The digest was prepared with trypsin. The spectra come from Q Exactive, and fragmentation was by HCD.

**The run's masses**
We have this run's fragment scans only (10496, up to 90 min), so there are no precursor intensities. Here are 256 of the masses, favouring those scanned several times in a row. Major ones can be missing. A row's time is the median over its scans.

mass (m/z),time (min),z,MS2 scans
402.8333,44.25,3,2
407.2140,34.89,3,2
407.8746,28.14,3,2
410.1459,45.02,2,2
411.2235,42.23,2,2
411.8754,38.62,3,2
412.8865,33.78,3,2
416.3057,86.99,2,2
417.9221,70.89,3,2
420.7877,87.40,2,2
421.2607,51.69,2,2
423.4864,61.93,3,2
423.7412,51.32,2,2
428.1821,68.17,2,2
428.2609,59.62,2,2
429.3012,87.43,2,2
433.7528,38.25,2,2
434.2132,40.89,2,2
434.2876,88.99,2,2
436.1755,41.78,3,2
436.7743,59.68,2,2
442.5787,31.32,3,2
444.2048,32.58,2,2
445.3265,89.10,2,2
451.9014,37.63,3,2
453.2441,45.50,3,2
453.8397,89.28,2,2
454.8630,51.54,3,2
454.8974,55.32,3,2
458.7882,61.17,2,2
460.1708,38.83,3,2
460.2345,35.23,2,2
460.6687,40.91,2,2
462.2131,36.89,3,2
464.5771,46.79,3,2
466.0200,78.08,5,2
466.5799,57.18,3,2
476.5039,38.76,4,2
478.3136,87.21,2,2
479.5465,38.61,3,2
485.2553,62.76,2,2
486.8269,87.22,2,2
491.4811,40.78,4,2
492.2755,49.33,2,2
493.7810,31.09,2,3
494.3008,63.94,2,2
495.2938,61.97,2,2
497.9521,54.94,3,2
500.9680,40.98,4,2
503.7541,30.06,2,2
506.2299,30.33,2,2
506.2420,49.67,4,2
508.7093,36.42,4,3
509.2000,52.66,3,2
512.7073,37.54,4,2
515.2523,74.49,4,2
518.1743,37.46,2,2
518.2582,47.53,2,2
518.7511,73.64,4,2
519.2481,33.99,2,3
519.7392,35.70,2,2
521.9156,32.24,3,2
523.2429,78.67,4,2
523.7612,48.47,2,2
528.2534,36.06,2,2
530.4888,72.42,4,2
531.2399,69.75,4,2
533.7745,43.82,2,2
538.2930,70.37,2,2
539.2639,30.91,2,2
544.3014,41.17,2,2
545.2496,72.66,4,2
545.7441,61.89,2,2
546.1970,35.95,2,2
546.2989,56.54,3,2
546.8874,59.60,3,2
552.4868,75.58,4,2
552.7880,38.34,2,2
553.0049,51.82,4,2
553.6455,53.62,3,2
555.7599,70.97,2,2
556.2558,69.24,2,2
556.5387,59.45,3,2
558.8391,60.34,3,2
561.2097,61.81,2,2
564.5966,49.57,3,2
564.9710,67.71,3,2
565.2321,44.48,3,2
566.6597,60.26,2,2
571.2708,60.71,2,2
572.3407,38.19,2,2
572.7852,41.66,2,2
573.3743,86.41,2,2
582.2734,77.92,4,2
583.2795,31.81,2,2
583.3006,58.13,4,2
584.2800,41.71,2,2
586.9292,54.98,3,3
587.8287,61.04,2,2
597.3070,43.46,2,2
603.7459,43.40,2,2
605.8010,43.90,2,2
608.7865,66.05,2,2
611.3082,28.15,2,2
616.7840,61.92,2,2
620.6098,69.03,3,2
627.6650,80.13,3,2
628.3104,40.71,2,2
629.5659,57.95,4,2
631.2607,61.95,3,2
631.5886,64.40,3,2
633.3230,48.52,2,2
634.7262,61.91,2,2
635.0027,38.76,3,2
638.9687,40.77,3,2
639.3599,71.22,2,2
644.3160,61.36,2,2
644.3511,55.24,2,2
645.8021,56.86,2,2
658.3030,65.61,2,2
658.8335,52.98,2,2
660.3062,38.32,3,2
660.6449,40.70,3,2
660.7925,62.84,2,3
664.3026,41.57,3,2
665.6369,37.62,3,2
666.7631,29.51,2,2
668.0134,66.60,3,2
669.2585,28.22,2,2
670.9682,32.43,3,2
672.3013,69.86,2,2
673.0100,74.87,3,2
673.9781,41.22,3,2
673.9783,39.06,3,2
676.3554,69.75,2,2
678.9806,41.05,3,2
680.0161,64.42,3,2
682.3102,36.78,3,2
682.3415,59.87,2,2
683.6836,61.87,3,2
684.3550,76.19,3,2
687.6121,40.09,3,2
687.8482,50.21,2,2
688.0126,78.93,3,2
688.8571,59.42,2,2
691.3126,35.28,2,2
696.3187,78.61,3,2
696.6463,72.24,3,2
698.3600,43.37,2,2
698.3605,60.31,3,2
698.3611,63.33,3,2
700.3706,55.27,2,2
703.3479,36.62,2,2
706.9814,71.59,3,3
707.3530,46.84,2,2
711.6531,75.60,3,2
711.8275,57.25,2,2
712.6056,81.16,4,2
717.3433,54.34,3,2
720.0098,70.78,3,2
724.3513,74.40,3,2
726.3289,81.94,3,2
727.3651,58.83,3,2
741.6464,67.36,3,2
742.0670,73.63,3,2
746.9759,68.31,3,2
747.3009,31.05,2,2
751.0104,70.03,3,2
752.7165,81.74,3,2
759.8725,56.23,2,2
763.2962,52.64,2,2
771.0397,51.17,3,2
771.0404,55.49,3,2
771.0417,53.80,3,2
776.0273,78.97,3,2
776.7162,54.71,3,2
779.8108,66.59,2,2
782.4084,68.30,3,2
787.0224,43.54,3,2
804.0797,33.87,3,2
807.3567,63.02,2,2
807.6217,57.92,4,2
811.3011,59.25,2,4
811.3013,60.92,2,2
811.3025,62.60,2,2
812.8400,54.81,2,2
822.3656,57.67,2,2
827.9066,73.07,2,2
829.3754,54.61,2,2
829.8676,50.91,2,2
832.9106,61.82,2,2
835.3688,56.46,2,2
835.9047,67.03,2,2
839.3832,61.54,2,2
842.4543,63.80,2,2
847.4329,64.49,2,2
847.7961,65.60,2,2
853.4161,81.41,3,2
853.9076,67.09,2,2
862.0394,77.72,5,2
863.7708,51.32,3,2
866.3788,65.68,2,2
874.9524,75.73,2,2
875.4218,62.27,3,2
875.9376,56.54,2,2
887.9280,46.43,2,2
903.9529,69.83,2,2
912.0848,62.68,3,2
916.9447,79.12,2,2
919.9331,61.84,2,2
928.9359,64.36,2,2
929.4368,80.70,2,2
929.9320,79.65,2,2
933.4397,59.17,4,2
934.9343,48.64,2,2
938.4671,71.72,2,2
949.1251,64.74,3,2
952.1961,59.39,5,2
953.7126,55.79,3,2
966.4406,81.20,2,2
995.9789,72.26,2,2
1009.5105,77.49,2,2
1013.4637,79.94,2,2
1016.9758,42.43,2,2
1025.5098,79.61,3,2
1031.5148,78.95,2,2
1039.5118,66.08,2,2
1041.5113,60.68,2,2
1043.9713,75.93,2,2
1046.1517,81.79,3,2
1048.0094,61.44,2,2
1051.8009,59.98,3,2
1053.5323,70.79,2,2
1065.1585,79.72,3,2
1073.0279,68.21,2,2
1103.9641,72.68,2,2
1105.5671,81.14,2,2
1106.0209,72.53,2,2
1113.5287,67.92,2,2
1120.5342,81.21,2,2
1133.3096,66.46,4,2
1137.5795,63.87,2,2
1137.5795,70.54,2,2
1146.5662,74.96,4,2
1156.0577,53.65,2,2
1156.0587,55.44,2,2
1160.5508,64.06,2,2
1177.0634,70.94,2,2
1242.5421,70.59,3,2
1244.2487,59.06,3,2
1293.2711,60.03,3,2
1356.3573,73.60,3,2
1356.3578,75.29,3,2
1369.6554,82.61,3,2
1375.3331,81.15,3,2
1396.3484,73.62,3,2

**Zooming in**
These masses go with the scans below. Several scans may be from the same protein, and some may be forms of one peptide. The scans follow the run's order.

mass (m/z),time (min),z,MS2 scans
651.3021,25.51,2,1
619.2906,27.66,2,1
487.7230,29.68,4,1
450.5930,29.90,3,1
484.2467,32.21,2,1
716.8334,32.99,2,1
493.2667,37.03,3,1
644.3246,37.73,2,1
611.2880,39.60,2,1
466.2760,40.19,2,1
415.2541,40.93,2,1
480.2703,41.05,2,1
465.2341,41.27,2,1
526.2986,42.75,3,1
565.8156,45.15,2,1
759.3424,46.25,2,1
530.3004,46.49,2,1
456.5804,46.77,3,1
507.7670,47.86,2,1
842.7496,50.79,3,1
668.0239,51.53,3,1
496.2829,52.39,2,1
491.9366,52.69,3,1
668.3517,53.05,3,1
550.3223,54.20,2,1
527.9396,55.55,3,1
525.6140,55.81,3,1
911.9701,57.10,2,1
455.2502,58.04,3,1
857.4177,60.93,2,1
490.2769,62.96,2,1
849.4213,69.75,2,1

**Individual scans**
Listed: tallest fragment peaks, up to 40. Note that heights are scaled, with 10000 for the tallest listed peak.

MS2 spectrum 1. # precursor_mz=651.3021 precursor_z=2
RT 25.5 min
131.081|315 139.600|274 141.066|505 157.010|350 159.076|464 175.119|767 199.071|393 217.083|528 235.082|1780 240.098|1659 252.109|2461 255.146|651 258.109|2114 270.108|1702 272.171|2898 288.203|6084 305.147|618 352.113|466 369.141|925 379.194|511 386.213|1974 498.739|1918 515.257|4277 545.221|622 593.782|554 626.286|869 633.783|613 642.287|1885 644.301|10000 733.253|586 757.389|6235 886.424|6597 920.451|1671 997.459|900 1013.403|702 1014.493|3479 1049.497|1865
Best hit: ASEQEIEENPR
Chance of being right: 99%
Ion assignments:
m/z 131.081: a2
m/z 141.066: b2-18
m/z 159.076: b2
m/z 175.119: y1
m/z 199.071: int(SE-18)
m/z 217.083: int(SE)
m/z 240.098: int(EQ-18)
m/z 255.146: y2-17
m/z 258.109: int(EQ)
m/z 270.108: b3-18
m/z 272.171: y2
m/z 379.194: y6^2+
m/z 386.213: y3
m/z 498.739: y8-18^2+
m/z 515.257: y4
m/z 545.221: b5
m/z 626.286: y5-18
m/z 642.287: precursor-18^2+
m/z 644.301: y5
m/z 757.389: y6
m/z 886.424: y7
m/z 997.459: y8-17
m/z 1013.403: b9-17
m/z 1014.493: y8

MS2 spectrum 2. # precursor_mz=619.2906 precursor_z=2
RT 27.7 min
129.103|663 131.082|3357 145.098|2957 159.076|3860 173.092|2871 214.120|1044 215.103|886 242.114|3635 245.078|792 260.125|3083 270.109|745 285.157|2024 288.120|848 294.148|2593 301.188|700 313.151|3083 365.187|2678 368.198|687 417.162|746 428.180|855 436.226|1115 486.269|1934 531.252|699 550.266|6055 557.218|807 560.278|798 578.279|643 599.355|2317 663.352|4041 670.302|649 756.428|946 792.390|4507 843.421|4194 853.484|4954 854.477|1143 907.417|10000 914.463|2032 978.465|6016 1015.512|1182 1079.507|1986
Best hit: SATADEINAAM(+15.99)K
Chance of being right: 99%
Ion assignments:
m/z 129.103: y1-18
m/z 131.082: a2
m/z 145.098: int(AT-28)
m/z 159.076: b2
m/z 173.092: int(AT)
m/z 242.114: b3-18
m/z 245.078: int(DE)
m/z 260.125: b3
m/z 270.109: int(TAD-18)
m/z 288.120: int(TAD)
m/z 294.148: y2
m/z 301.188: y3-64
m/z 313.151: b4-18
m/z 365.187: y3
m/z 417.162: int(TADE)
m/z 428.180: b5-18
m/z 436.226: y4
m/z 486.269: y5-64
m/z 531.252: y10-18^2+
m/z 550.266: y5
m/z 557.218: b6-18
m/z 599.355: y6-64
m/z 663.352: y6
m/z 670.302: b7-18
m/z 792.390: y7
m/z 843.421: y8-64
m/z 907.417: y8
m/z 914.463: y9-64
m/z 978.465: y9
m/z 1015.512: y10-64
m/z 1079.507: y10

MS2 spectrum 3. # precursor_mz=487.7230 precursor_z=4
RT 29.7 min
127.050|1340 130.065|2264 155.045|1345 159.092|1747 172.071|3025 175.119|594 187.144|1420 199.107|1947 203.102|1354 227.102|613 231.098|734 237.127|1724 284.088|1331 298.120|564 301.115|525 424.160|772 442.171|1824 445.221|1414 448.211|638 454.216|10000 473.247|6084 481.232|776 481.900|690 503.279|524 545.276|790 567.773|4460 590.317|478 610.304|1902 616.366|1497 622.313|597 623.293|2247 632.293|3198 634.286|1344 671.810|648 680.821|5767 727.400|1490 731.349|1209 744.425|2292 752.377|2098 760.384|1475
Best hit: GNEWTPESGTHAAHPNSR
Chance of being right: 99%
Ion assignments:
m/z 155.045: b2-17
m/z 159.092: imm W
m/z 172.071: b2
m/z 175.119: y1
m/z 199.107: int(TP)
m/z 227.102: int(PE)
m/z 237.127: y4^2+
m/z 284.088: b3-17
m/z 301.115: b3
m/z 445.221: y8^2+
m/z 454.216: y13^3+
m/z 473.247: y4
m/z 567.773: y11^2+
m/z 610.304: y5
m/z 623.293: y12-18^2+
m/z 632.293: y12^2+
m/z 671.810: y13-18^2+
m/z 680.821: y13^2+
m/z 731.349: y14^2+
m/z 752.377: y7

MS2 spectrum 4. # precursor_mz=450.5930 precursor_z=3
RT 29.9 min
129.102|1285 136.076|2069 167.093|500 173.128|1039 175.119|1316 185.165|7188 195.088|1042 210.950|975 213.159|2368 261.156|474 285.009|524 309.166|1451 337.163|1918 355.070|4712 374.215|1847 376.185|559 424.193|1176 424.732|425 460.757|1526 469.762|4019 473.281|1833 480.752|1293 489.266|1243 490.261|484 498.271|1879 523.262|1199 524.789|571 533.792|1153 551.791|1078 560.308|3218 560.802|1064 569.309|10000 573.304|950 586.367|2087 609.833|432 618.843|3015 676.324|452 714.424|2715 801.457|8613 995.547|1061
Best hit: IVAAGHSQLVAQR
Chance of being right: 99%
Ion assignments:
m/z 167.093: int(GH-28)
m/z 175.119: y1
m/z 185.165: a2
m/z 195.088: int(GH)
m/z 213.159: b2
m/z 337.163: int(AAGH)
m/z 374.215: y3
m/z 460.757: y8-18^2+
m/z 469.762: y8^2+
m/z 473.281: y4
m/z 489.266: y9-18^2+
m/z 498.271: y9^2+
m/z 524.789: y10-18^2+
m/z 533.792: y10^2+
m/z 560.308: y11-18^2+
m/z 560.802: y11-17^2+
m/z 569.309: y11^2+
m/z 586.367: y5
m/z 609.833: y12-18^2+
m/z 618.843: y12^2+
m/z 714.424: y6
m/z 801.457: y7
m/z 995.547: y9

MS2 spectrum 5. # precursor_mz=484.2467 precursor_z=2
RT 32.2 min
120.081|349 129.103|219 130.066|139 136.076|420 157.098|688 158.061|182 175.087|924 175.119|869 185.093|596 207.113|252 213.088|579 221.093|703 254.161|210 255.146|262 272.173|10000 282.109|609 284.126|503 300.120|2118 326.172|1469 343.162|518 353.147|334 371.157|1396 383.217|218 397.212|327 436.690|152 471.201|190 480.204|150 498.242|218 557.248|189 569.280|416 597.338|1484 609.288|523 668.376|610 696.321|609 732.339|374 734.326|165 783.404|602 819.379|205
Best hit: SPDAPLDPR
Chance of being right: 99%
Ion assignments:
m/z 157.098: a2
m/z 175.119: y1
m/z 185.093: b2
m/z 213.088: int(PD)
m/z 254.161: y2-18
m/z 255.146: y2-17
m/z 272.173: y2
m/z 282.109: b3-18
m/z 284.126: int(PDA)
m/z 300.120: b3
m/z 326.172: int(PLD)
m/z 343.162: a4
m/z 353.147: b4-18
m/z 371.157: b4
m/z 397.212: int(DAPL)
m/z 597.338: y5
m/z 609.288: int(PDAPLD)
m/z 668.376: y6
m/z 696.321: b7
m/z 783.404: y7

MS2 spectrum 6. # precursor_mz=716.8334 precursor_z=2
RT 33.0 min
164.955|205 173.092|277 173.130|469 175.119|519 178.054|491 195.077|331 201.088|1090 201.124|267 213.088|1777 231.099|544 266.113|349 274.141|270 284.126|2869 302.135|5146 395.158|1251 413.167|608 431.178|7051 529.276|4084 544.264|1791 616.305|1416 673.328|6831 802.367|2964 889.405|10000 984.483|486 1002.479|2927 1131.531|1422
Best hit: (+42.01)-STAEISEGSPQER
Chance of being right: 99%
Ion assignments:
m/z 173.092: int(TA)
m/z 173.130: int(IS-28)
m/z 175.119: y1
m/z 201.088: int(AE)
m/z 201.124: int(IS)
m/z 213.088: b2-18
m/z 231.099: b2
m/z 274.141: a3
m/z 284.126: b3-18
m/z 302.135: b3
m/z 413.167: b4-18
m/z 431.178: b4
m/z 529.276: y4
m/z 544.264: b5
m/z 616.305: y5
m/z 673.328: y6
m/z 802.367: y7
m/z 889.405: y8
m/z 984.483: y9-18
m/z 1002.479: y9
m/z 1131.531: y10

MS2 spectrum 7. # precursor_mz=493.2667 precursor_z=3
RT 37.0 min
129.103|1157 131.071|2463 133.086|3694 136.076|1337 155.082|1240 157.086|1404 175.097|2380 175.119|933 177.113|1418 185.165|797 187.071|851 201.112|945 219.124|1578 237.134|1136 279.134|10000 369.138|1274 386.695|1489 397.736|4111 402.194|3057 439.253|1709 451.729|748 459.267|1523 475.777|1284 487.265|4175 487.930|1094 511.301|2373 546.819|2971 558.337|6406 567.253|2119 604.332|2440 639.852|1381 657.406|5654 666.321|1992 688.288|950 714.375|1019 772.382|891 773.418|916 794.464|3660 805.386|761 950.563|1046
Best hit: QAADAAGVHVVVNAR
Chance of being right: 99%
Ion assignments:
m/z 175.119: y1
m/z 187.071: int(AD)
m/z 237.134: int(VH)
m/z 369.138: b4-17
m/z 397.736: y7^2+
m/z 402.194: b9-18^2+
m/z 451.729: b10-18^2+
m/z 459.267: y4
m/z 475.777: y9^2+
m/z 487.265: precursor-18^3+
m/z 511.301: y10^2+
m/z 546.819: y11^2+
m/z 558.337: y5
m/z 567.253: b7-18
m/z 604.332: y12^2+
m/z 639.852: y13^2+
m/z 657.406: y6
m/z 666.321: b8-18
m/z 794.464: y7
m/z 950.563: y9

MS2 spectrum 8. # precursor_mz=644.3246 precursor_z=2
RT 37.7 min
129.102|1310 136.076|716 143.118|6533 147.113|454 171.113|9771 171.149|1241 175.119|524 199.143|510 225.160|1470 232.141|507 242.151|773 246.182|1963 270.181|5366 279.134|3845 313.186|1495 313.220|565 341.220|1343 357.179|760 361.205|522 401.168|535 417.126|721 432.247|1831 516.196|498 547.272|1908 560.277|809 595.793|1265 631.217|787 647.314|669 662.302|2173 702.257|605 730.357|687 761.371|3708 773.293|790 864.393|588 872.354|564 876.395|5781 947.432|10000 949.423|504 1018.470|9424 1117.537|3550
Best hit: AVVAADVDDADVK
Chance of being right: 99%
Ion assignments:
m/z 129.102: y1-18
m/z 143.118: a2
m/z 147.113: y1
m/z 171.113: b2
m/z 171.149: int(VV-28)
m/z 199.143: int(VV)
m/z 242.151: int(VAA)
m/z 246.182: y2
m/z 270.181: b3
m/z 341.220: b4
m/z 357.179: int(VAAD)
m/z 361.205: y3
m/z 401.168: int(ADVD)
m/z 417.126: int(DDAD)
m/z 432.247: y4
m/z 547.272: y5
m/z 662.302: y6
m/z 761.371: y7
m/z 876.395: y8
m/z 947.432: y9
m/z 1018.470: y10
m/z 1117.537: y11

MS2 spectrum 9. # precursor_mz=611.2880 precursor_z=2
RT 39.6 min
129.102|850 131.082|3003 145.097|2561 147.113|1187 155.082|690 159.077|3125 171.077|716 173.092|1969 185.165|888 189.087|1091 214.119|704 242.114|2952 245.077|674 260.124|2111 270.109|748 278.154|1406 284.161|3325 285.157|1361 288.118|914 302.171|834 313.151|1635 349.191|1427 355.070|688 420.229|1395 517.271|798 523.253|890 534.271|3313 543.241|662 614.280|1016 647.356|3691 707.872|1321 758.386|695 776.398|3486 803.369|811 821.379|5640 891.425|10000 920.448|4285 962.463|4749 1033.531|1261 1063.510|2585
Compared with scan 2, the neutral mass is about 16.01 Da lighter. Shared peaks include scan 2's b2 and b3. Moved by the same mass: scan 2's y3 to 349.191, y4 to 420.229, y5 to 534.271, y6 to 647.356, y7 to 776.398.
Best hit: SATADEINAAMK
Chance of being right: 90%
Ion assignments:
m/z 129.102: y1-18
m/z 131.082: a2
m/z 145.097: int(AT-28)
m/z 147.113: y1
m/z 155.082: int(AT-18)
m/z 159.077: b2
m/z 173.092: int(AT)
m/z 242.114: b3-18
m/z 245.077: int(DE)
m/z 260.124: b3
m/z 270.109: int(TAD-18)
m/z 278.154: y2
m/z 288.118: int(TAD)
m/z 313.151: b4-18
m/z 349.191: y3
m/z 420.229: y4
m/z 523.253: y10-18^2+
m/z 534.271: y5
m/z 647.356: y6
m/z 758.386: y7-18
m/z 776.398: y7
m/z 891.425: y8
m/z 962.463: y9
m/z 1063.510: y10

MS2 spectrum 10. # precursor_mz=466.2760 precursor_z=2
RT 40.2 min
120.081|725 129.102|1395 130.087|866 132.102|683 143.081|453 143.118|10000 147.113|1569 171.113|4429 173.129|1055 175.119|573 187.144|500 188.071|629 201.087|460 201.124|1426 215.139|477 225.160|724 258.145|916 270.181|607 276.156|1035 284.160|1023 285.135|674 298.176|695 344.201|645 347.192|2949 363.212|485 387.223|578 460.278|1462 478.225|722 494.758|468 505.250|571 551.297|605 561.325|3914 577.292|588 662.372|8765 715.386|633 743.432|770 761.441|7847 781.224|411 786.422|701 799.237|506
Best hit: GIVTTIAEK
Chance of being right: 99%
Ion assignments:
m/z 129.102: y1-18
m/z 130.087: y1-17
m/z 143.118: a2
m/z 147.113: y1
m/z 171.113: b2
m/z 173.129: int(VT-28)
m/z 187.144: int(TI-28)
m/z 201.087: int(AE)
m/z 201.124: int(VT)
m/z 215.139: int(TI)
m/z 258.145: y2-18
m/z 270.181: b3
m/z 276.156: y2
m/z 347.192: y3
m/z 387.223: int(TTIA)
m/z 460.278: y4
m/z 561.325: y5
m/z 662.372: y6
m/z 743.432: y7-18
m/z 761.441: y7

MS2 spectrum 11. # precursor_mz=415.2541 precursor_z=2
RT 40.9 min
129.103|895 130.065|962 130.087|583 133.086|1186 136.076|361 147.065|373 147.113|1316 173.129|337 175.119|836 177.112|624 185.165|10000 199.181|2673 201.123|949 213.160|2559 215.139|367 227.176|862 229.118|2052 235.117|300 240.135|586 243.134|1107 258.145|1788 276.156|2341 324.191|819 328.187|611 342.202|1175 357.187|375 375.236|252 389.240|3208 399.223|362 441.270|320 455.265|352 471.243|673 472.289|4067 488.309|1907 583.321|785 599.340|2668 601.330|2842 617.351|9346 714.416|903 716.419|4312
Best hit: LVEVLEK
Chance of being right: 99%
Ion assignments:
m/z 129.103: y1-18
m/z 130.087: y1-17
m/z 147.113: y1
m/z 185.165: a2
m/z 201.123: int(VE-28)
m/z 213.160: b2
m/z 215.139: int(LE-28)
m/z 229.118: int(VE)
m/z 243.134: int(LE)
m/z 258.145: y2-18
m/z 276.156: y2
m/z 324.191: b3-18
m/z 328.187: int(VEV)
m/z 342.202: b3
m/z 389.240: y3
m/z 441.270: b4
m/z 471.243: int(EVLE)
m/z 488.309: y4
m/z 599.340: y5-18
m/z 617.351: y5
m/z 716.419: y6

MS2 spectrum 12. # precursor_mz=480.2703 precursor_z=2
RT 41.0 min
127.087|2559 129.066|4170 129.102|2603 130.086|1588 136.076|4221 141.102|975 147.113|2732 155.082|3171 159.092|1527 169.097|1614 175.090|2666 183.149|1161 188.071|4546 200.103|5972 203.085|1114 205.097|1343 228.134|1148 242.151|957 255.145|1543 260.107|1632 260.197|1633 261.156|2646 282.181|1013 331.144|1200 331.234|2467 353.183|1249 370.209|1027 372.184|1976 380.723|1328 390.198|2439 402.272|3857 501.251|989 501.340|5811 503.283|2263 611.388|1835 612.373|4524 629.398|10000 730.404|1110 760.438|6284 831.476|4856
Best hit: GAAMQVAALK
Chance of being right: 99%
Ion assignments:
m/z 129.066: b2
m/z 129.102: y1-18
m/z 130.086: y1-17
m/z 147.113: y1
m/z 175.090: int(AM-28)
m/z 200.103: b3
m/z 203.085: int(AM)
m/z 228.134: int(QV)
m/z 242.151: int(VAA)
m/z 260.107: int(MQ)
m/z 260.197: y2
m/z 331.144: b4
m/z 331.234: y3
m/z 370.209: int(QVAA)
m/z 380.723: y7^2+
m/z 402.272: y4
m/z 501.340: y5
m/z 612.373: y6-17
m/z 629.398: y6
m/z 760.438: y7
m/z 831.476: y8

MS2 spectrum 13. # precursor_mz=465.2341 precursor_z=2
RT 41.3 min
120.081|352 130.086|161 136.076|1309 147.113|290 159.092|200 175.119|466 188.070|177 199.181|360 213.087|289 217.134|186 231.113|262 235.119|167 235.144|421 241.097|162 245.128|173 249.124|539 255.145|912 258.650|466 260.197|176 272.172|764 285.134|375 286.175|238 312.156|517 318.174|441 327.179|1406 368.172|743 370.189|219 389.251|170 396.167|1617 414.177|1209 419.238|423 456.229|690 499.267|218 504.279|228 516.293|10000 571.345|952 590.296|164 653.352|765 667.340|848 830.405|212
Best hit: EFHPFPR
Chance of being right: 99%
Ion assignments:
m/z 120.081: imm F
m/z 175.119: y1
m/z 217.134: int(PF-28)
m/z 235.119: int(HP)
m/z 245.128: int(PF)
m/z 249.124: a2
m/z 255.145: y2-17
m/z 258.650: y4^2+
m/z 272.172: y2
m/z 285.134: int(FH)
m/z 327.179: y5^2+
m/z 396.167: b3-18
m/z 414.177: b3
m/z 419.238: y3
m/z 456.229: precursor-18^2+
m/z 499.267: y4-17
m/z 516.293: y4
m/z 653.352: y5

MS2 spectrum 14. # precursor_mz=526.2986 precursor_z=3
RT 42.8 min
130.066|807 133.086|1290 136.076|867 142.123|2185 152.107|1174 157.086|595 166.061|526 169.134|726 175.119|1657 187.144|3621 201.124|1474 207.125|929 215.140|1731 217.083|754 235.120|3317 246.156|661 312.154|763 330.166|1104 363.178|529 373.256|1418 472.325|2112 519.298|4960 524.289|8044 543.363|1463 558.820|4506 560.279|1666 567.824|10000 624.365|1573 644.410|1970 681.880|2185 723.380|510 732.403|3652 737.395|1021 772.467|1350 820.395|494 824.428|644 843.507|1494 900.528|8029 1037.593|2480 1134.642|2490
Best hit: LTDIPHGAQTAVVVR
Chance of being right: 99%
Ion assignments:
m/z 175.119: y1
m/z 187.144: a2
m/z 207.125: int(PH-28)
m/z 215.140: b2
m/z 217.083: int(TD)
m/z 235.120: int(PH)
m/z 312.154: b3-18
m/z 330.166: b3
m/z 363.178: int(PHGA)
m/z 373.256: y3
m/z 472.325: y4
m/z 519.298: y10^2+
m/z 543.363: y5
m/z 558.820: y11-18^2+
m/z 567.824: y11^2+
m/z 624.365: y12^2+
m/z 644.410: y6
m/z 681.880: y13^2+
m/z 732.403: y14^2+
m/z 772.467: y7
m/z 843.507: y8
m/z 900.528: y9
m/z 1037.593: y10
m/z 1134.642: y11

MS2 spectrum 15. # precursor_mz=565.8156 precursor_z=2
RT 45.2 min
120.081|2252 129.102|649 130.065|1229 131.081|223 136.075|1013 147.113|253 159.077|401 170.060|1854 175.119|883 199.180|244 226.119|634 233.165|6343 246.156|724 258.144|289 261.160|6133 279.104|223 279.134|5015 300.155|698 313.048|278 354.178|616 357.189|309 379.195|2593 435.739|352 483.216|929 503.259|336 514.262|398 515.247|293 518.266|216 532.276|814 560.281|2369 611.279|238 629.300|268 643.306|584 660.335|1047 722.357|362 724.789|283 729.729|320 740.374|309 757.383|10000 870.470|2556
Best hit: FLLPQQEQK
Chance of being right: 90%
Ion assignments:
m/z 120.081: imm F
m/z 129.102: y1-18
m/z 147.113: y1
m/z 226.119: int(PQ)
m/z 233.165: a2
m/z 258.144: y2-17
m/z 261.160: b2
m/z 354.178: int(PQQ)
m/z 379.195: y6^2+
m/z 435.739: y7^2+
m/z 514.262: y4-18
m/z 515.247: y4-17
m/z 532.276: y4
m/z 611.279: int(PQQEQ)
m/z 643.306: y5-17
m/z 660.335: y5
m/z 757.383: y6
m/z 870.470: y7

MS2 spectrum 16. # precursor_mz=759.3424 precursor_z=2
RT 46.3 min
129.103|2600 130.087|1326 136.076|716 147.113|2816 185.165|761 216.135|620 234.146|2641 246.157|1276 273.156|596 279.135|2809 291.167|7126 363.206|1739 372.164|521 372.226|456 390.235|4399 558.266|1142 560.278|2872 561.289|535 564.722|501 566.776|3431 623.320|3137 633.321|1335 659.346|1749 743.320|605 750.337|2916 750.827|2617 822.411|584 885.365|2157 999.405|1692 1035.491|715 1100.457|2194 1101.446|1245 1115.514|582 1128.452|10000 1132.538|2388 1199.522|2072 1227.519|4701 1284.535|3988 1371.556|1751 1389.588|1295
Best hit: C(+39.99)ELPMRDNEVGSK
Chance of being right: 75%
Ion assignments:
m/z 129.103: y1-18
m/z 130.087: y1-17
m/z 147.113: y1
m/z 216.135: y2-18
m/z 234.146: y2
m/z 273.156: y3-18
m/z 291.167: y3
m/z 372.226: y4-18
m/z 390.235: y4
m/z 558.266: y10-17^2+
m/z 564.722: b9^2+
m/z 566.776: y10^2+
m/z 623.320: y11^2+
m/z 633.321: y6
m/z 743.320: int(PMRDNE)
m/z 750.337: precursor-18^2+
m/z 750.827: precursor-17^2+
m/z 885.365: b7
m/z 999.405: b8
m/z 1035.491: y9
m/z 1100.457: a9
m/z 1115.514: y10-17
m/z 1128.452: b9
m/z 1132.538: y10
m/z 1199.522: a10
m/z 1227.519: b10
m/z 1284.535: b11
m/z 1371.556: b12

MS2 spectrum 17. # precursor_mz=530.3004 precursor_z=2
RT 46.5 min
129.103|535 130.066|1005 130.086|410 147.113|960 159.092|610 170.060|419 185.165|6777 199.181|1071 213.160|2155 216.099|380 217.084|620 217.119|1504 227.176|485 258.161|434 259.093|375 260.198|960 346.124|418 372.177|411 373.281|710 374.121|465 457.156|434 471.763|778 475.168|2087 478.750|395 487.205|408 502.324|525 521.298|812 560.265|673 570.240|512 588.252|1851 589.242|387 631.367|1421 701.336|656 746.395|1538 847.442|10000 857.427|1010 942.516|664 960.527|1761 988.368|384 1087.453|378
Best hit: VLTDEEIIK
Chance of being right: 99%
Ion assignments:
m/z 129.103: y1-18
m/z 130.086: y1-17
m/z 147.113: y1
m/z 185.165: a2
m/z 199.181: int(II-28)
m/z 213.160: b2
m/z 217.084: int(TD)
m/z 227.176: int(II)
m/z 259.093: int(EE)
m/z 260.198: y2
m/z 346.124: int(TDE)
m/z 372.177: int(EEI)
m/z 373.281: y3
m/z 374.121: int(DEE)
m/z 471.763: y8-18^2+
m/z 475.168: int(TDEE)
m/z 487.205: int(DEEI)
m/z 502.324: y4
m/z 521.298: precursor-18^2+
m/z 631.367: y5
m/z 746.395: y6
m/z 847.442: y7
m/z 942.516: y8-18
m/z 960.527: y8

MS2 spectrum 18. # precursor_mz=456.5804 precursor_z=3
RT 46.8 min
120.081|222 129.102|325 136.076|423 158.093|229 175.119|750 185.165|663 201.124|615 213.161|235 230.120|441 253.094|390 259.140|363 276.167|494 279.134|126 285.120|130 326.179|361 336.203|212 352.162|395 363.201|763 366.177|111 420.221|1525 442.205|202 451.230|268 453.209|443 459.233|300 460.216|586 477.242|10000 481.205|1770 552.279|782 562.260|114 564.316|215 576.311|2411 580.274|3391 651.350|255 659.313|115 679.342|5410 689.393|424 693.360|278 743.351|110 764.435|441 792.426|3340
Best hit: DIDHVVLVGGSTR
Chance of being right: 98%
Ion assignments:
m/z 158.093: y1-17
m/z 175.119: y1
m/z 185.165: int(VL-28)
m/z 201.124: a2
m/z 213.161: int(VL)
m/z 230.120: y5-18^2+
m/z 253.094: int(DH)
m/z 259.140: y2-17
m/z 276.167: y2
m/z 336.203: int(HVV)
m/z 352.162: int(DHV)
m/z 363.201: y3
m/z 366.177: int(IDH)
m/z 420.221: y4
m/z 451.230: int(DHVV)
m/z 453.209: a4
m/z 459.233: y5-18
m/z 460.216: y5-17
m/z 477.242: y5
m/z 481.205: b4
m/z 552.279: a5
m/z 562.260: b5-18
m/z 576.311: y6
m/z 580.274: b5
m/z 651.350: a6
m/z 679.342: b6
m/z 689.393: y7
m/z 764.435: a7
m/z 792.426: b7

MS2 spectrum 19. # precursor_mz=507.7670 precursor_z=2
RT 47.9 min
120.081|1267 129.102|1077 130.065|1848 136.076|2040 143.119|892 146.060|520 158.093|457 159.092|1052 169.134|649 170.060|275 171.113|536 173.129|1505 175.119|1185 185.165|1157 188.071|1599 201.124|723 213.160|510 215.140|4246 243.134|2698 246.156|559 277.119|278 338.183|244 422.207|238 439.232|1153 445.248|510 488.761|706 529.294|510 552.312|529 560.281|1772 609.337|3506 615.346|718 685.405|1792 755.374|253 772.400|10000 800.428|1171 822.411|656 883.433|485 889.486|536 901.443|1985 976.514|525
Best hit: LEYGLTYR
Chance of being right: 99%
Ion assignments:
m/z 136.076: imm Y
m/z 143.119: int(GL-28)
m/z 158.093: y1-17
m/z 171.113: int(GL)
m/z 175.119: y1
m/z 215.140: a2
m/z 243.134: b2
m/z 338.183: y2
m/z 422.207: y3-17
m/z 439.232: y3
m/z 552.312: y4
m/z 609.337: y5
m/z 755.374: y6-17
m/z 772.400: y6
m/z 822.411: b7-18
m/z 883.433: y7-18
m/z 901.443: y7

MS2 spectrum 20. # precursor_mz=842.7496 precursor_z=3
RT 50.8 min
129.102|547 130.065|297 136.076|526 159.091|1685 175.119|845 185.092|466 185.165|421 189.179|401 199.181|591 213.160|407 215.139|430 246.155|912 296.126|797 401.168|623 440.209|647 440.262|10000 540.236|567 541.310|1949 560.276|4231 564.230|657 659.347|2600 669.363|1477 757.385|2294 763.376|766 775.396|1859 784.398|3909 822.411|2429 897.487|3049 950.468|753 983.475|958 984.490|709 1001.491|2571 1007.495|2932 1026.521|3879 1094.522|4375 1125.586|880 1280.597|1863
Best hit: ELEKFQPEPSESVELDQTPPAR
Chance of being right: 99%
Ion assignments:
m/z 175.119: y1
m/z 185.092: int(PS)
m/z 215.139: a2
m/z 246.155: y2
m/z 401.168: int(PSES)
m/z 440.262: y4
m/z 541.310: y5
m/z 669.363: y6
m/z 757.385: b6-18
m/z 763.376: y14^2+
m/z 775.396: b6
m/z 784.398: y7
m/z 897.487: y8
m/z 983.475: b8-18
m/z 1001.491: b8
m/z 1026.521: y9
m/z 1125.586: y10

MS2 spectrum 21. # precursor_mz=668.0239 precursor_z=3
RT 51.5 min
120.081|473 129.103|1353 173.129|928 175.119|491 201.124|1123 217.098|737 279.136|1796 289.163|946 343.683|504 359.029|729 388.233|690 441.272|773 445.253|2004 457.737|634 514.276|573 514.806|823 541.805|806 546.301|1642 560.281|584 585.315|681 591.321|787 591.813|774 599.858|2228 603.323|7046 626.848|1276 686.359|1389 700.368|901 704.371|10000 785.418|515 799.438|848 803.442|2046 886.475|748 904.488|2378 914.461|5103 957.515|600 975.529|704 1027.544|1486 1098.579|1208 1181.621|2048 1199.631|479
Best hit: KLATDNGVDLATVTGTGVGGR
Chance of being right: 99%
Ion assignments:
m/z 173.129: int(TV-28)
m/z 175.119: y1
m/z 201.124: int(TV)
m/z 289.163: y3
m/z 343.683: y8-18^2+
m/z 388.233: y4
m/z 445.253: y5
m/z 457.737: b9^2+
m/z 514.276: b10^2+
m/z 546.301: y6
m/z 585.315: y7-18
m/z 603.323: y7
m/z 686.359: y8-18
m/z 700.368: b7
m/z 704.371: y8
m/z 799.438: b8
m/z 803.442: y9
m/z 886.475: y10-18
m/z 904.488: y10
m/z 914.461: b9
m/z 957.515: y11-18
m/z 975.529: y11
m/z 1027.544: b10
m/z 1098.579: b11
m/z 1181.621: b12-18
m/z 1199.631: b12

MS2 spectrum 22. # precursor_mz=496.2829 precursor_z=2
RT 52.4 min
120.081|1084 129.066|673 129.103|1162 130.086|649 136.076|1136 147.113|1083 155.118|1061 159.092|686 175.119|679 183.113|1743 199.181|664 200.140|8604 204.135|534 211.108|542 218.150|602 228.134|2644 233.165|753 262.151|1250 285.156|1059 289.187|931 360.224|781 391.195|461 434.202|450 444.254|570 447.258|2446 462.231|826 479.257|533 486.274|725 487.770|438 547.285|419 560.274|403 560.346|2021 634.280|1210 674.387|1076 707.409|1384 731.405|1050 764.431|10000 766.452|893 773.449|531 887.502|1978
Best hit: NLGFISAAAK
Chance of being right: 99%
Ion assignments:
m/z 120.081: imm F
m/z 129.103: y1-18
m/z 130.086: y1-17
m/z 147.113: y1
m/z 200.140: a2
m/z 211.108: b2-17
m/z 218.150: y2
m/z 228.134: b2
m/z 285.156: b3
m/z 289.187: y3
m/z 360.224: y4
m/z 447.258: y5
m/z 487.770: precursor-17^2+
m/z 560.346: y6
m/z 707.409: y7
m/z 764.431: y8

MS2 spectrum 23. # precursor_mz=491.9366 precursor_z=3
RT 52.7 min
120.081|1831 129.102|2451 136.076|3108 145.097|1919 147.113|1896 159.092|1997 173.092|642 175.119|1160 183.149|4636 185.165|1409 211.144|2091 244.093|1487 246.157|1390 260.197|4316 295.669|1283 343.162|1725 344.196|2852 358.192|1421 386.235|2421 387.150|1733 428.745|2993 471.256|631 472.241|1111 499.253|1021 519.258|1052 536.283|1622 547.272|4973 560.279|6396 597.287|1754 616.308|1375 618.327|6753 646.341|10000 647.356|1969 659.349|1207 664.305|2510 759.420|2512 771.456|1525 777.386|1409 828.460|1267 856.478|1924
Best hit: FKDAGVPIVGDDIK
Chance of being right: 99%
Ion assignments:
m/z 120.081: imm F
m/z 129.102: y1-18
m/z 147.113: y1
m/z 183.149: int(PI-28)
m/z 211.144: int(PI)
m/z 244.093: int(DAG)
m/z 260.197: y2
m/z 343.162: int(DAGV)
m/z 358.192: b7^2+
m/z 387.150: int(VGDD)
m/z 428.745: y8^2+
m/z 472.241: y4-18
m/z 519.258: b5
m/z 547.272: y5
m/z 597.287: int(PIVGDD)
m/z 618.327: b6
m/z 646.341: y6
m/z 759.420: y7
m/z 828.460: b8
m/z 856.478: y8

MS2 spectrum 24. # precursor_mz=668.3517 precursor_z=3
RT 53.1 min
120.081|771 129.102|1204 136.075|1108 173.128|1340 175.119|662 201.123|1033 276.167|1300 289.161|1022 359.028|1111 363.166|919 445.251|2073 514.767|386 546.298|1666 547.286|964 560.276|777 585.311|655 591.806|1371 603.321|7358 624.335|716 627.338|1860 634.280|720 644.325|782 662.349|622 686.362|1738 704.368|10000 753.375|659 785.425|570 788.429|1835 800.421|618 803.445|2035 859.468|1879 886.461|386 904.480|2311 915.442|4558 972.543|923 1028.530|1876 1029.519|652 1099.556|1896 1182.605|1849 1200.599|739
Against scan 21, this peptide measures about 0.98 Da heavier. Recurring here: scan 21's y1, y3, y5, y6, y7, y8, y9 and y10. Moved by the same mass, divided by the ion's charge: that scan's b8 to 800.421, b9 to 915.442, b10 to 1028.530, b10^2+ to 514.767, b11 to 1099.556.
Best hit: KLATDN(+0.98)GVDLATVTGTGVGGR
Chance of being right: 90%
Ion assignments:
m/z 173.128: int(TV-28)
m/z 175.119: y1
m/z 201.123: int(TV)
m/z 289.161: y3
m/z 445.251: y5
m/z 514.767: b10^2+
m/z 546.298: y6
m/z 585.311: y7-18
m/z 591.806: b12-18^2+
m/z 603.321: y7
m/z 644.325: b6
m/z 662.349: precursor-18^3+
m/z 686.362: y8-18
m/z 704.368: y8
m/z 785.425: y9-18
m/z 800.421: b8
m/z 803.445: y9
m/z 886.461: b19^2+
m/z 904.480: y10
m/z 915.442: b9
m/z 1028.530: b10
m/z 1099.556: b11
m/z 1182.605: b12-18
m/z 1200.599: b12

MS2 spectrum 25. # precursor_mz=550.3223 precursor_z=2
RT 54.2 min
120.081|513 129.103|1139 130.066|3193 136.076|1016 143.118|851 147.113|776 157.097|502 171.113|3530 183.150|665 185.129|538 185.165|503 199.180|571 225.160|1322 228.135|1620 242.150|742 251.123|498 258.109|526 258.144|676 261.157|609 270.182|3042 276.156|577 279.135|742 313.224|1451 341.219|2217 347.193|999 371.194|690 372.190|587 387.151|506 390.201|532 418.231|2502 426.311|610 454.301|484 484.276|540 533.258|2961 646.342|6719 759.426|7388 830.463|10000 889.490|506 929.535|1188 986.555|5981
Best hit: IGVAIIDAAEK
Chance of being right: 99%
Ion assignments:
m/z 129.103: y1-18
m/z 143.118: a2
m/z 147.113: y1
m/z 157.097: int(GV)
m/z 171.113: b2
m/z 185.129: int(AI)
m/z 228.135: int(GVA)
m/z 258.109: int(DAA)
m/z 258.144: y2-18
m/z 270.182: b3
m/z 276.156: y2
m/z 313.224: a4
m/z 341.219: b4
m/z 347.193: y3
m/z 371.194: int(IDAA)
m/z 387.151: int(DAAE)
m/z 418.231: y4
m/z 426.311: a5
m/z 454.301: b5
m/z 533.258: y5
m/z 646.342: y6
m/z 759.426: y7
m/z 830.463: y8
m/z 929.535: y9
m/z 986.555: y10

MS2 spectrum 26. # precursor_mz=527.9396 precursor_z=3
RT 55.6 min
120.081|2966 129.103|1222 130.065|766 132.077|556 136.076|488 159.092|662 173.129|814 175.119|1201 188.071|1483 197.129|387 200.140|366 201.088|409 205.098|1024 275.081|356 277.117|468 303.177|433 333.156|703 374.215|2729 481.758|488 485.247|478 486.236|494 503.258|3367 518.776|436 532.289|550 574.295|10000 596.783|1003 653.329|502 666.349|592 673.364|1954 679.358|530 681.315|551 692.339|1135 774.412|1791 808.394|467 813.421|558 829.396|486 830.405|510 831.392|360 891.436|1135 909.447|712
Best hit: AKNAFFETVAEAQR
Chance of being right: 99%
Ion assignments:
m/z 120.081: imm F
m/z 175.119: y1
m/z 200.140: b2
m/z 201.088: int(AE)
m/z 277.117: int(FE)
m/z 303.177: y2
m/z 333.156: int(NAF)
m/z 374.215: y3
m/z 485.247: y4-18
m/z 486.236: y4-17
m/z 503.258: y4
m/z 532.289: b5
m/z 574.295: y5
m/z 673.364: y6
m/z 679.358: b6
m/z 774.412: y7
m/z 808.394: b7
m/z 891.436: b8-18
m/z 909.447: b8

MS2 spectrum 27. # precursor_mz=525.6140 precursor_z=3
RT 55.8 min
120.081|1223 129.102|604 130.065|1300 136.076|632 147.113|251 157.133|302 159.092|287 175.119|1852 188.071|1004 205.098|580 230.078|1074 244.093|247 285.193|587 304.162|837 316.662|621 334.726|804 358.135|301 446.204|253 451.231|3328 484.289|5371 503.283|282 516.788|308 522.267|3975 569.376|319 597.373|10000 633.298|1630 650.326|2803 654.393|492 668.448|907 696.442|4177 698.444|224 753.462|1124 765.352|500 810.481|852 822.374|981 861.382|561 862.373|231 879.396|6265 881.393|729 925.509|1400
Best hit: LRVDLVGGDQAFER
Chance of being right: 99%
Ion assignments:
m/z 120.081: imm F
m/z 175.119: y1
m/z 230.078: int(GGD)
m/z 244.093: int(DQ)
m/z 304.162: y2
m/z 316.662: y5-18^2+
m/z 358.135: int(GGDQ)
m/z 451.231: y3
m/z 484.289: b4
m/z 522.267: y4
m/z 569.376: a5
m/z 597.373: b5
m/z 633.298: y5-17
m/z 650.326: y5
m/z 668.448: a6
m/z 696.442: b6
m/z 753.462: b7
m/z 765.352: y6
m/z 810.481: b8
m/z 822.374: y7
m/z 861.382: y8-18
m/z 862.373: y8-17
m/z 879.396: y8
m/z 925.509: b9

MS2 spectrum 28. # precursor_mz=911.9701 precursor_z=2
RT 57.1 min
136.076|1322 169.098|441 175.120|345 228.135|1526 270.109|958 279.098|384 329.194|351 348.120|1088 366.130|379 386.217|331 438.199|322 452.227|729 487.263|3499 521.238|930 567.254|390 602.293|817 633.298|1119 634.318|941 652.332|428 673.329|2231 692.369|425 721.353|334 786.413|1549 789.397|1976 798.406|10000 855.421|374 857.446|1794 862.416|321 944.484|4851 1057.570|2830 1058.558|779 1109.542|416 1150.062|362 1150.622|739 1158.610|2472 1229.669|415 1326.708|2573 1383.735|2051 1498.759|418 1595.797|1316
Best hit: INPDGPATLSAIADTGPGR
Chance of being right: 99%
Ion assignments:
m/z 169.098: int(PA)
m/z 175.120: y1
m/z 228.135: b2
m/z 270.109: int(PDG)
m/z 329.194: y3
m/z 386.217: y4
m/z 438.199: int(PDGPA)
m/z 487.263: y5
m/z 602.293: y6
m/z 673.329: y7
m/z 692.369: y15^2+
m/z 786.413: y8
m/z 789.397: y17-18^2+
m/z 798.406: y17^2+
m/z 855.421: y18^2+
m/z 857.446: y9
m/z 944.484: y10
m/z 1057.570: y11
m/z 1150.622: b12
m/z 1158.610: y12
m/z 1229.669: y13
m/z 1326.708: y14
m/z 1383.735: y15
m/z 1498.759: y16
m/z 1595.797: y17

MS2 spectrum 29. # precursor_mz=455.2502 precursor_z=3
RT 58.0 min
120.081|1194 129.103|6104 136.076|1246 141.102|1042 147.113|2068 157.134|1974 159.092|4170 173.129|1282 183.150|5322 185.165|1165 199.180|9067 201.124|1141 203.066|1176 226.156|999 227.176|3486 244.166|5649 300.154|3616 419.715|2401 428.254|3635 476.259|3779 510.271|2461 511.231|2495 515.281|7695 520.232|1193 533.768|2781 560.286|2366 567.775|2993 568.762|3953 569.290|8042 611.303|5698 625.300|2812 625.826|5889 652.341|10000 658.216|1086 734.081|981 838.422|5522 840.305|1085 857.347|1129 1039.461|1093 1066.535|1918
Best hit: ILADLWHSPSPK
Chance of being right: 99%
Ion assignments:
m/z 129.103: y1-18
m/z 147.113: y1
m/z 159.092: imm W
m/z 199.180: a2
m/z 226.156: y2-18
m/z 227.176: b2
m/z 244.166: y2
m/z 300.154: int(LAD)
m/z 419.715: y7^2+
m/z 428.254: y4
m/z 476.259: y8^2+
m/z 515.281: y5
m/z 533.768: y9^2+
m/z 560.286: y10-18^2+
m/z 569.290: y10^2+
m/z 625.826: y11^2+
m/z 652.341: y6
m/z 838.422: y7
m/z 1066.535: y9

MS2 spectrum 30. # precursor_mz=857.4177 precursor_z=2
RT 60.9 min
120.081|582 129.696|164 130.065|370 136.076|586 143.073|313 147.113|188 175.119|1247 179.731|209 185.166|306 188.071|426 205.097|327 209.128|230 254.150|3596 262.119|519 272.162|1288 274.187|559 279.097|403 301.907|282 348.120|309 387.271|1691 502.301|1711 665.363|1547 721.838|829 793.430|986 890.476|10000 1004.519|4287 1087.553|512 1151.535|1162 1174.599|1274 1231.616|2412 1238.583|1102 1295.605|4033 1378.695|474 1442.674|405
Best hit: GTLFGSM(+15.99)NPQYDIVR
Chance of being right: 99%
Ion assignments:
m/z 120.081: imm F
m/z 136.076: imm Y
m/z 175.119: y1
m/z 205.097: int(FG)
m/z 254.150: b3-18
m/z 272.162: b3
m/z 274.187: y2
m/z 279.097: int(YD)
m/z 387.271: y3
m/z 502.301: y4
m/z 665.363: y5
m/z 721.838: y12^2+
m/z 793.430: y6
m/z 890.476: y7
m/z 1004.519: y8
m/z 1087.553: y9-64
m/z 1231.616: y11-64
m/z 1238.583: y10
m/z 1295.605: y11
m/z 1442.674: y12

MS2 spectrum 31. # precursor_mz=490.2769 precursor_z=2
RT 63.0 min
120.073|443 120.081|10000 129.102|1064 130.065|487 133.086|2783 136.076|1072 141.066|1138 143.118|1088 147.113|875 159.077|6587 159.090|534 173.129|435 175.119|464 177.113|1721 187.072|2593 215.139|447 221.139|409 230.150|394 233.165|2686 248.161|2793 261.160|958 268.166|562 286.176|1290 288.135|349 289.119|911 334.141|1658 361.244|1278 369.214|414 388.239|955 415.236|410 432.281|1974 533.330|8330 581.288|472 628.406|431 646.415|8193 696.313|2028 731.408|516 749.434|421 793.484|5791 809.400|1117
Best hit: DAFLTALTK
Chance of being right: 99%
Ion assignments:
m/z 120.081: imm F
m/z 129.102: y1-18
m/z 147.113: y1
m/z 159.077: a2
m/z 187.072: b2
m/z 215.139: int(LT)
m/z 230.150: y2-18
m/z 233.165: int(FL-28)
m/z 248.161: y2
m/z 261.160: int(FL)
m/z 268.166: int(LTA-18)
m/z 286.176: int(LTA)
m/z 334.141: b3
m/z 361.244: y3
m/z 388.239: y7-18^2+
m/z 432.281: y4
m/z 533.330: y5
m/z 628.406: y6-18
m/z 646.415: y6
m/z 793.484: y7

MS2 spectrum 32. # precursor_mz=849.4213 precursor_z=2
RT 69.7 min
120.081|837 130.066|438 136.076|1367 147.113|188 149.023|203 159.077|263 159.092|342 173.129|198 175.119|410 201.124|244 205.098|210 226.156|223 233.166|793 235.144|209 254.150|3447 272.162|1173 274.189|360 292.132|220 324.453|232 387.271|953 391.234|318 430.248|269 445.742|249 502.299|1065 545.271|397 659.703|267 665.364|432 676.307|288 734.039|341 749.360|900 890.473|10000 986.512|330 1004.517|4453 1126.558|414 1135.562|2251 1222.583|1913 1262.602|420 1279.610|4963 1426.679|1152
Compared with scan 30, the neutral mass is about 15.99 Da lighter. Recurring here: scan 30's b3, y1, y2, y3, y4, y5, y7 and y8. Moved by the same mass: scan 30's y10 to 1222.583, y11 to 1279.610, y12 to 1426.679.
Best hit: GTLFGSMNPQYDIVR
Chance of being right: 99%
Ion assignments:
m/z 120.081: imm F
m/z 136.076: imm Y
m/z 159.077: b2
m/z 175.119: y1
m/z 205.098: int(FG)
m/z 254.150: b3-18
m/z 272.162: b3
m/z 274.189: y2
m/z 292.132: int(QY)
m/z 387.271: y3
m/z 445.742: y7^2+
m/z 502.299: y4
m/z 545.271: b6-18
m/z 665.364: y5
m/z 676.307: b7-18
m/z 890.473: y7
m/z 986.512: y8-18
m/z 1004.517: y8
m/z 1135.562: y9
m/z 1222.583: y10
m/z 1279.610: y11
m/z 1426.679: y12

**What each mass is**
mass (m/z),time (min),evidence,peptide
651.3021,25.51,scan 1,ASEQEIEENPR
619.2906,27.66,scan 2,SATADEINAAM(+15.99)K
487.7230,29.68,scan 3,GNEWTPESGTHAAHPNSR
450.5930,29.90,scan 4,IVAAGHSQLVAQR
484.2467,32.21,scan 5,SPDAPLDPR
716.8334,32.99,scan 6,(+42.01)-STAEISEGSPQER
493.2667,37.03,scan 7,QAADAAGVHVVVNAR
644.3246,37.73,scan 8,AVVAADVDDADVK
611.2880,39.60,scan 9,SATADEINAAMK
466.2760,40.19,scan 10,GIVTTIAEK
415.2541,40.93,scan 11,LVEVLEK
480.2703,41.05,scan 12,GAAMQVAALK
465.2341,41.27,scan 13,EFHPFPR
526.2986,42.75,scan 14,LTDIPHGAQTAVVVR
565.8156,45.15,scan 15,FLLPQQEQK
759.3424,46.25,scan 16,C(+39.99)ELPMRDNEVGSK (uncertain)
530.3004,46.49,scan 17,VLTDEEIIK
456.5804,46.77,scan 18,DIDHVVLVGGSTR
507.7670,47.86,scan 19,LEYGLTYR
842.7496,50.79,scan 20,ELEKFQPEPSESVELDQTPPAR
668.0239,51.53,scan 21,KLATDNGVDLATVTGTGVGGR
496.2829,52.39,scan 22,NLGFISAAAK
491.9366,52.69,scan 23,FKDAGVPIVGDDIK
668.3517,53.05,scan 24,KLATDN(+0.98)GVDLATVTGTGVGGR
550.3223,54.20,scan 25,IGVAIIDAAEK
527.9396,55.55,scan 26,AKNAFFETVAEAQR
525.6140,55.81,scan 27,LRVDLVGGDQAFER
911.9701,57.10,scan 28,INPDGPATLSAIADTGPGR
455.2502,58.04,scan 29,ILADLWHSPSPK
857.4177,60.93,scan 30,GTLFGSM(+15.99)NPQYDIVR
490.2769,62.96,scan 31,DAFLTALTK
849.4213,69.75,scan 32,GTLFGSMNPQYDIVR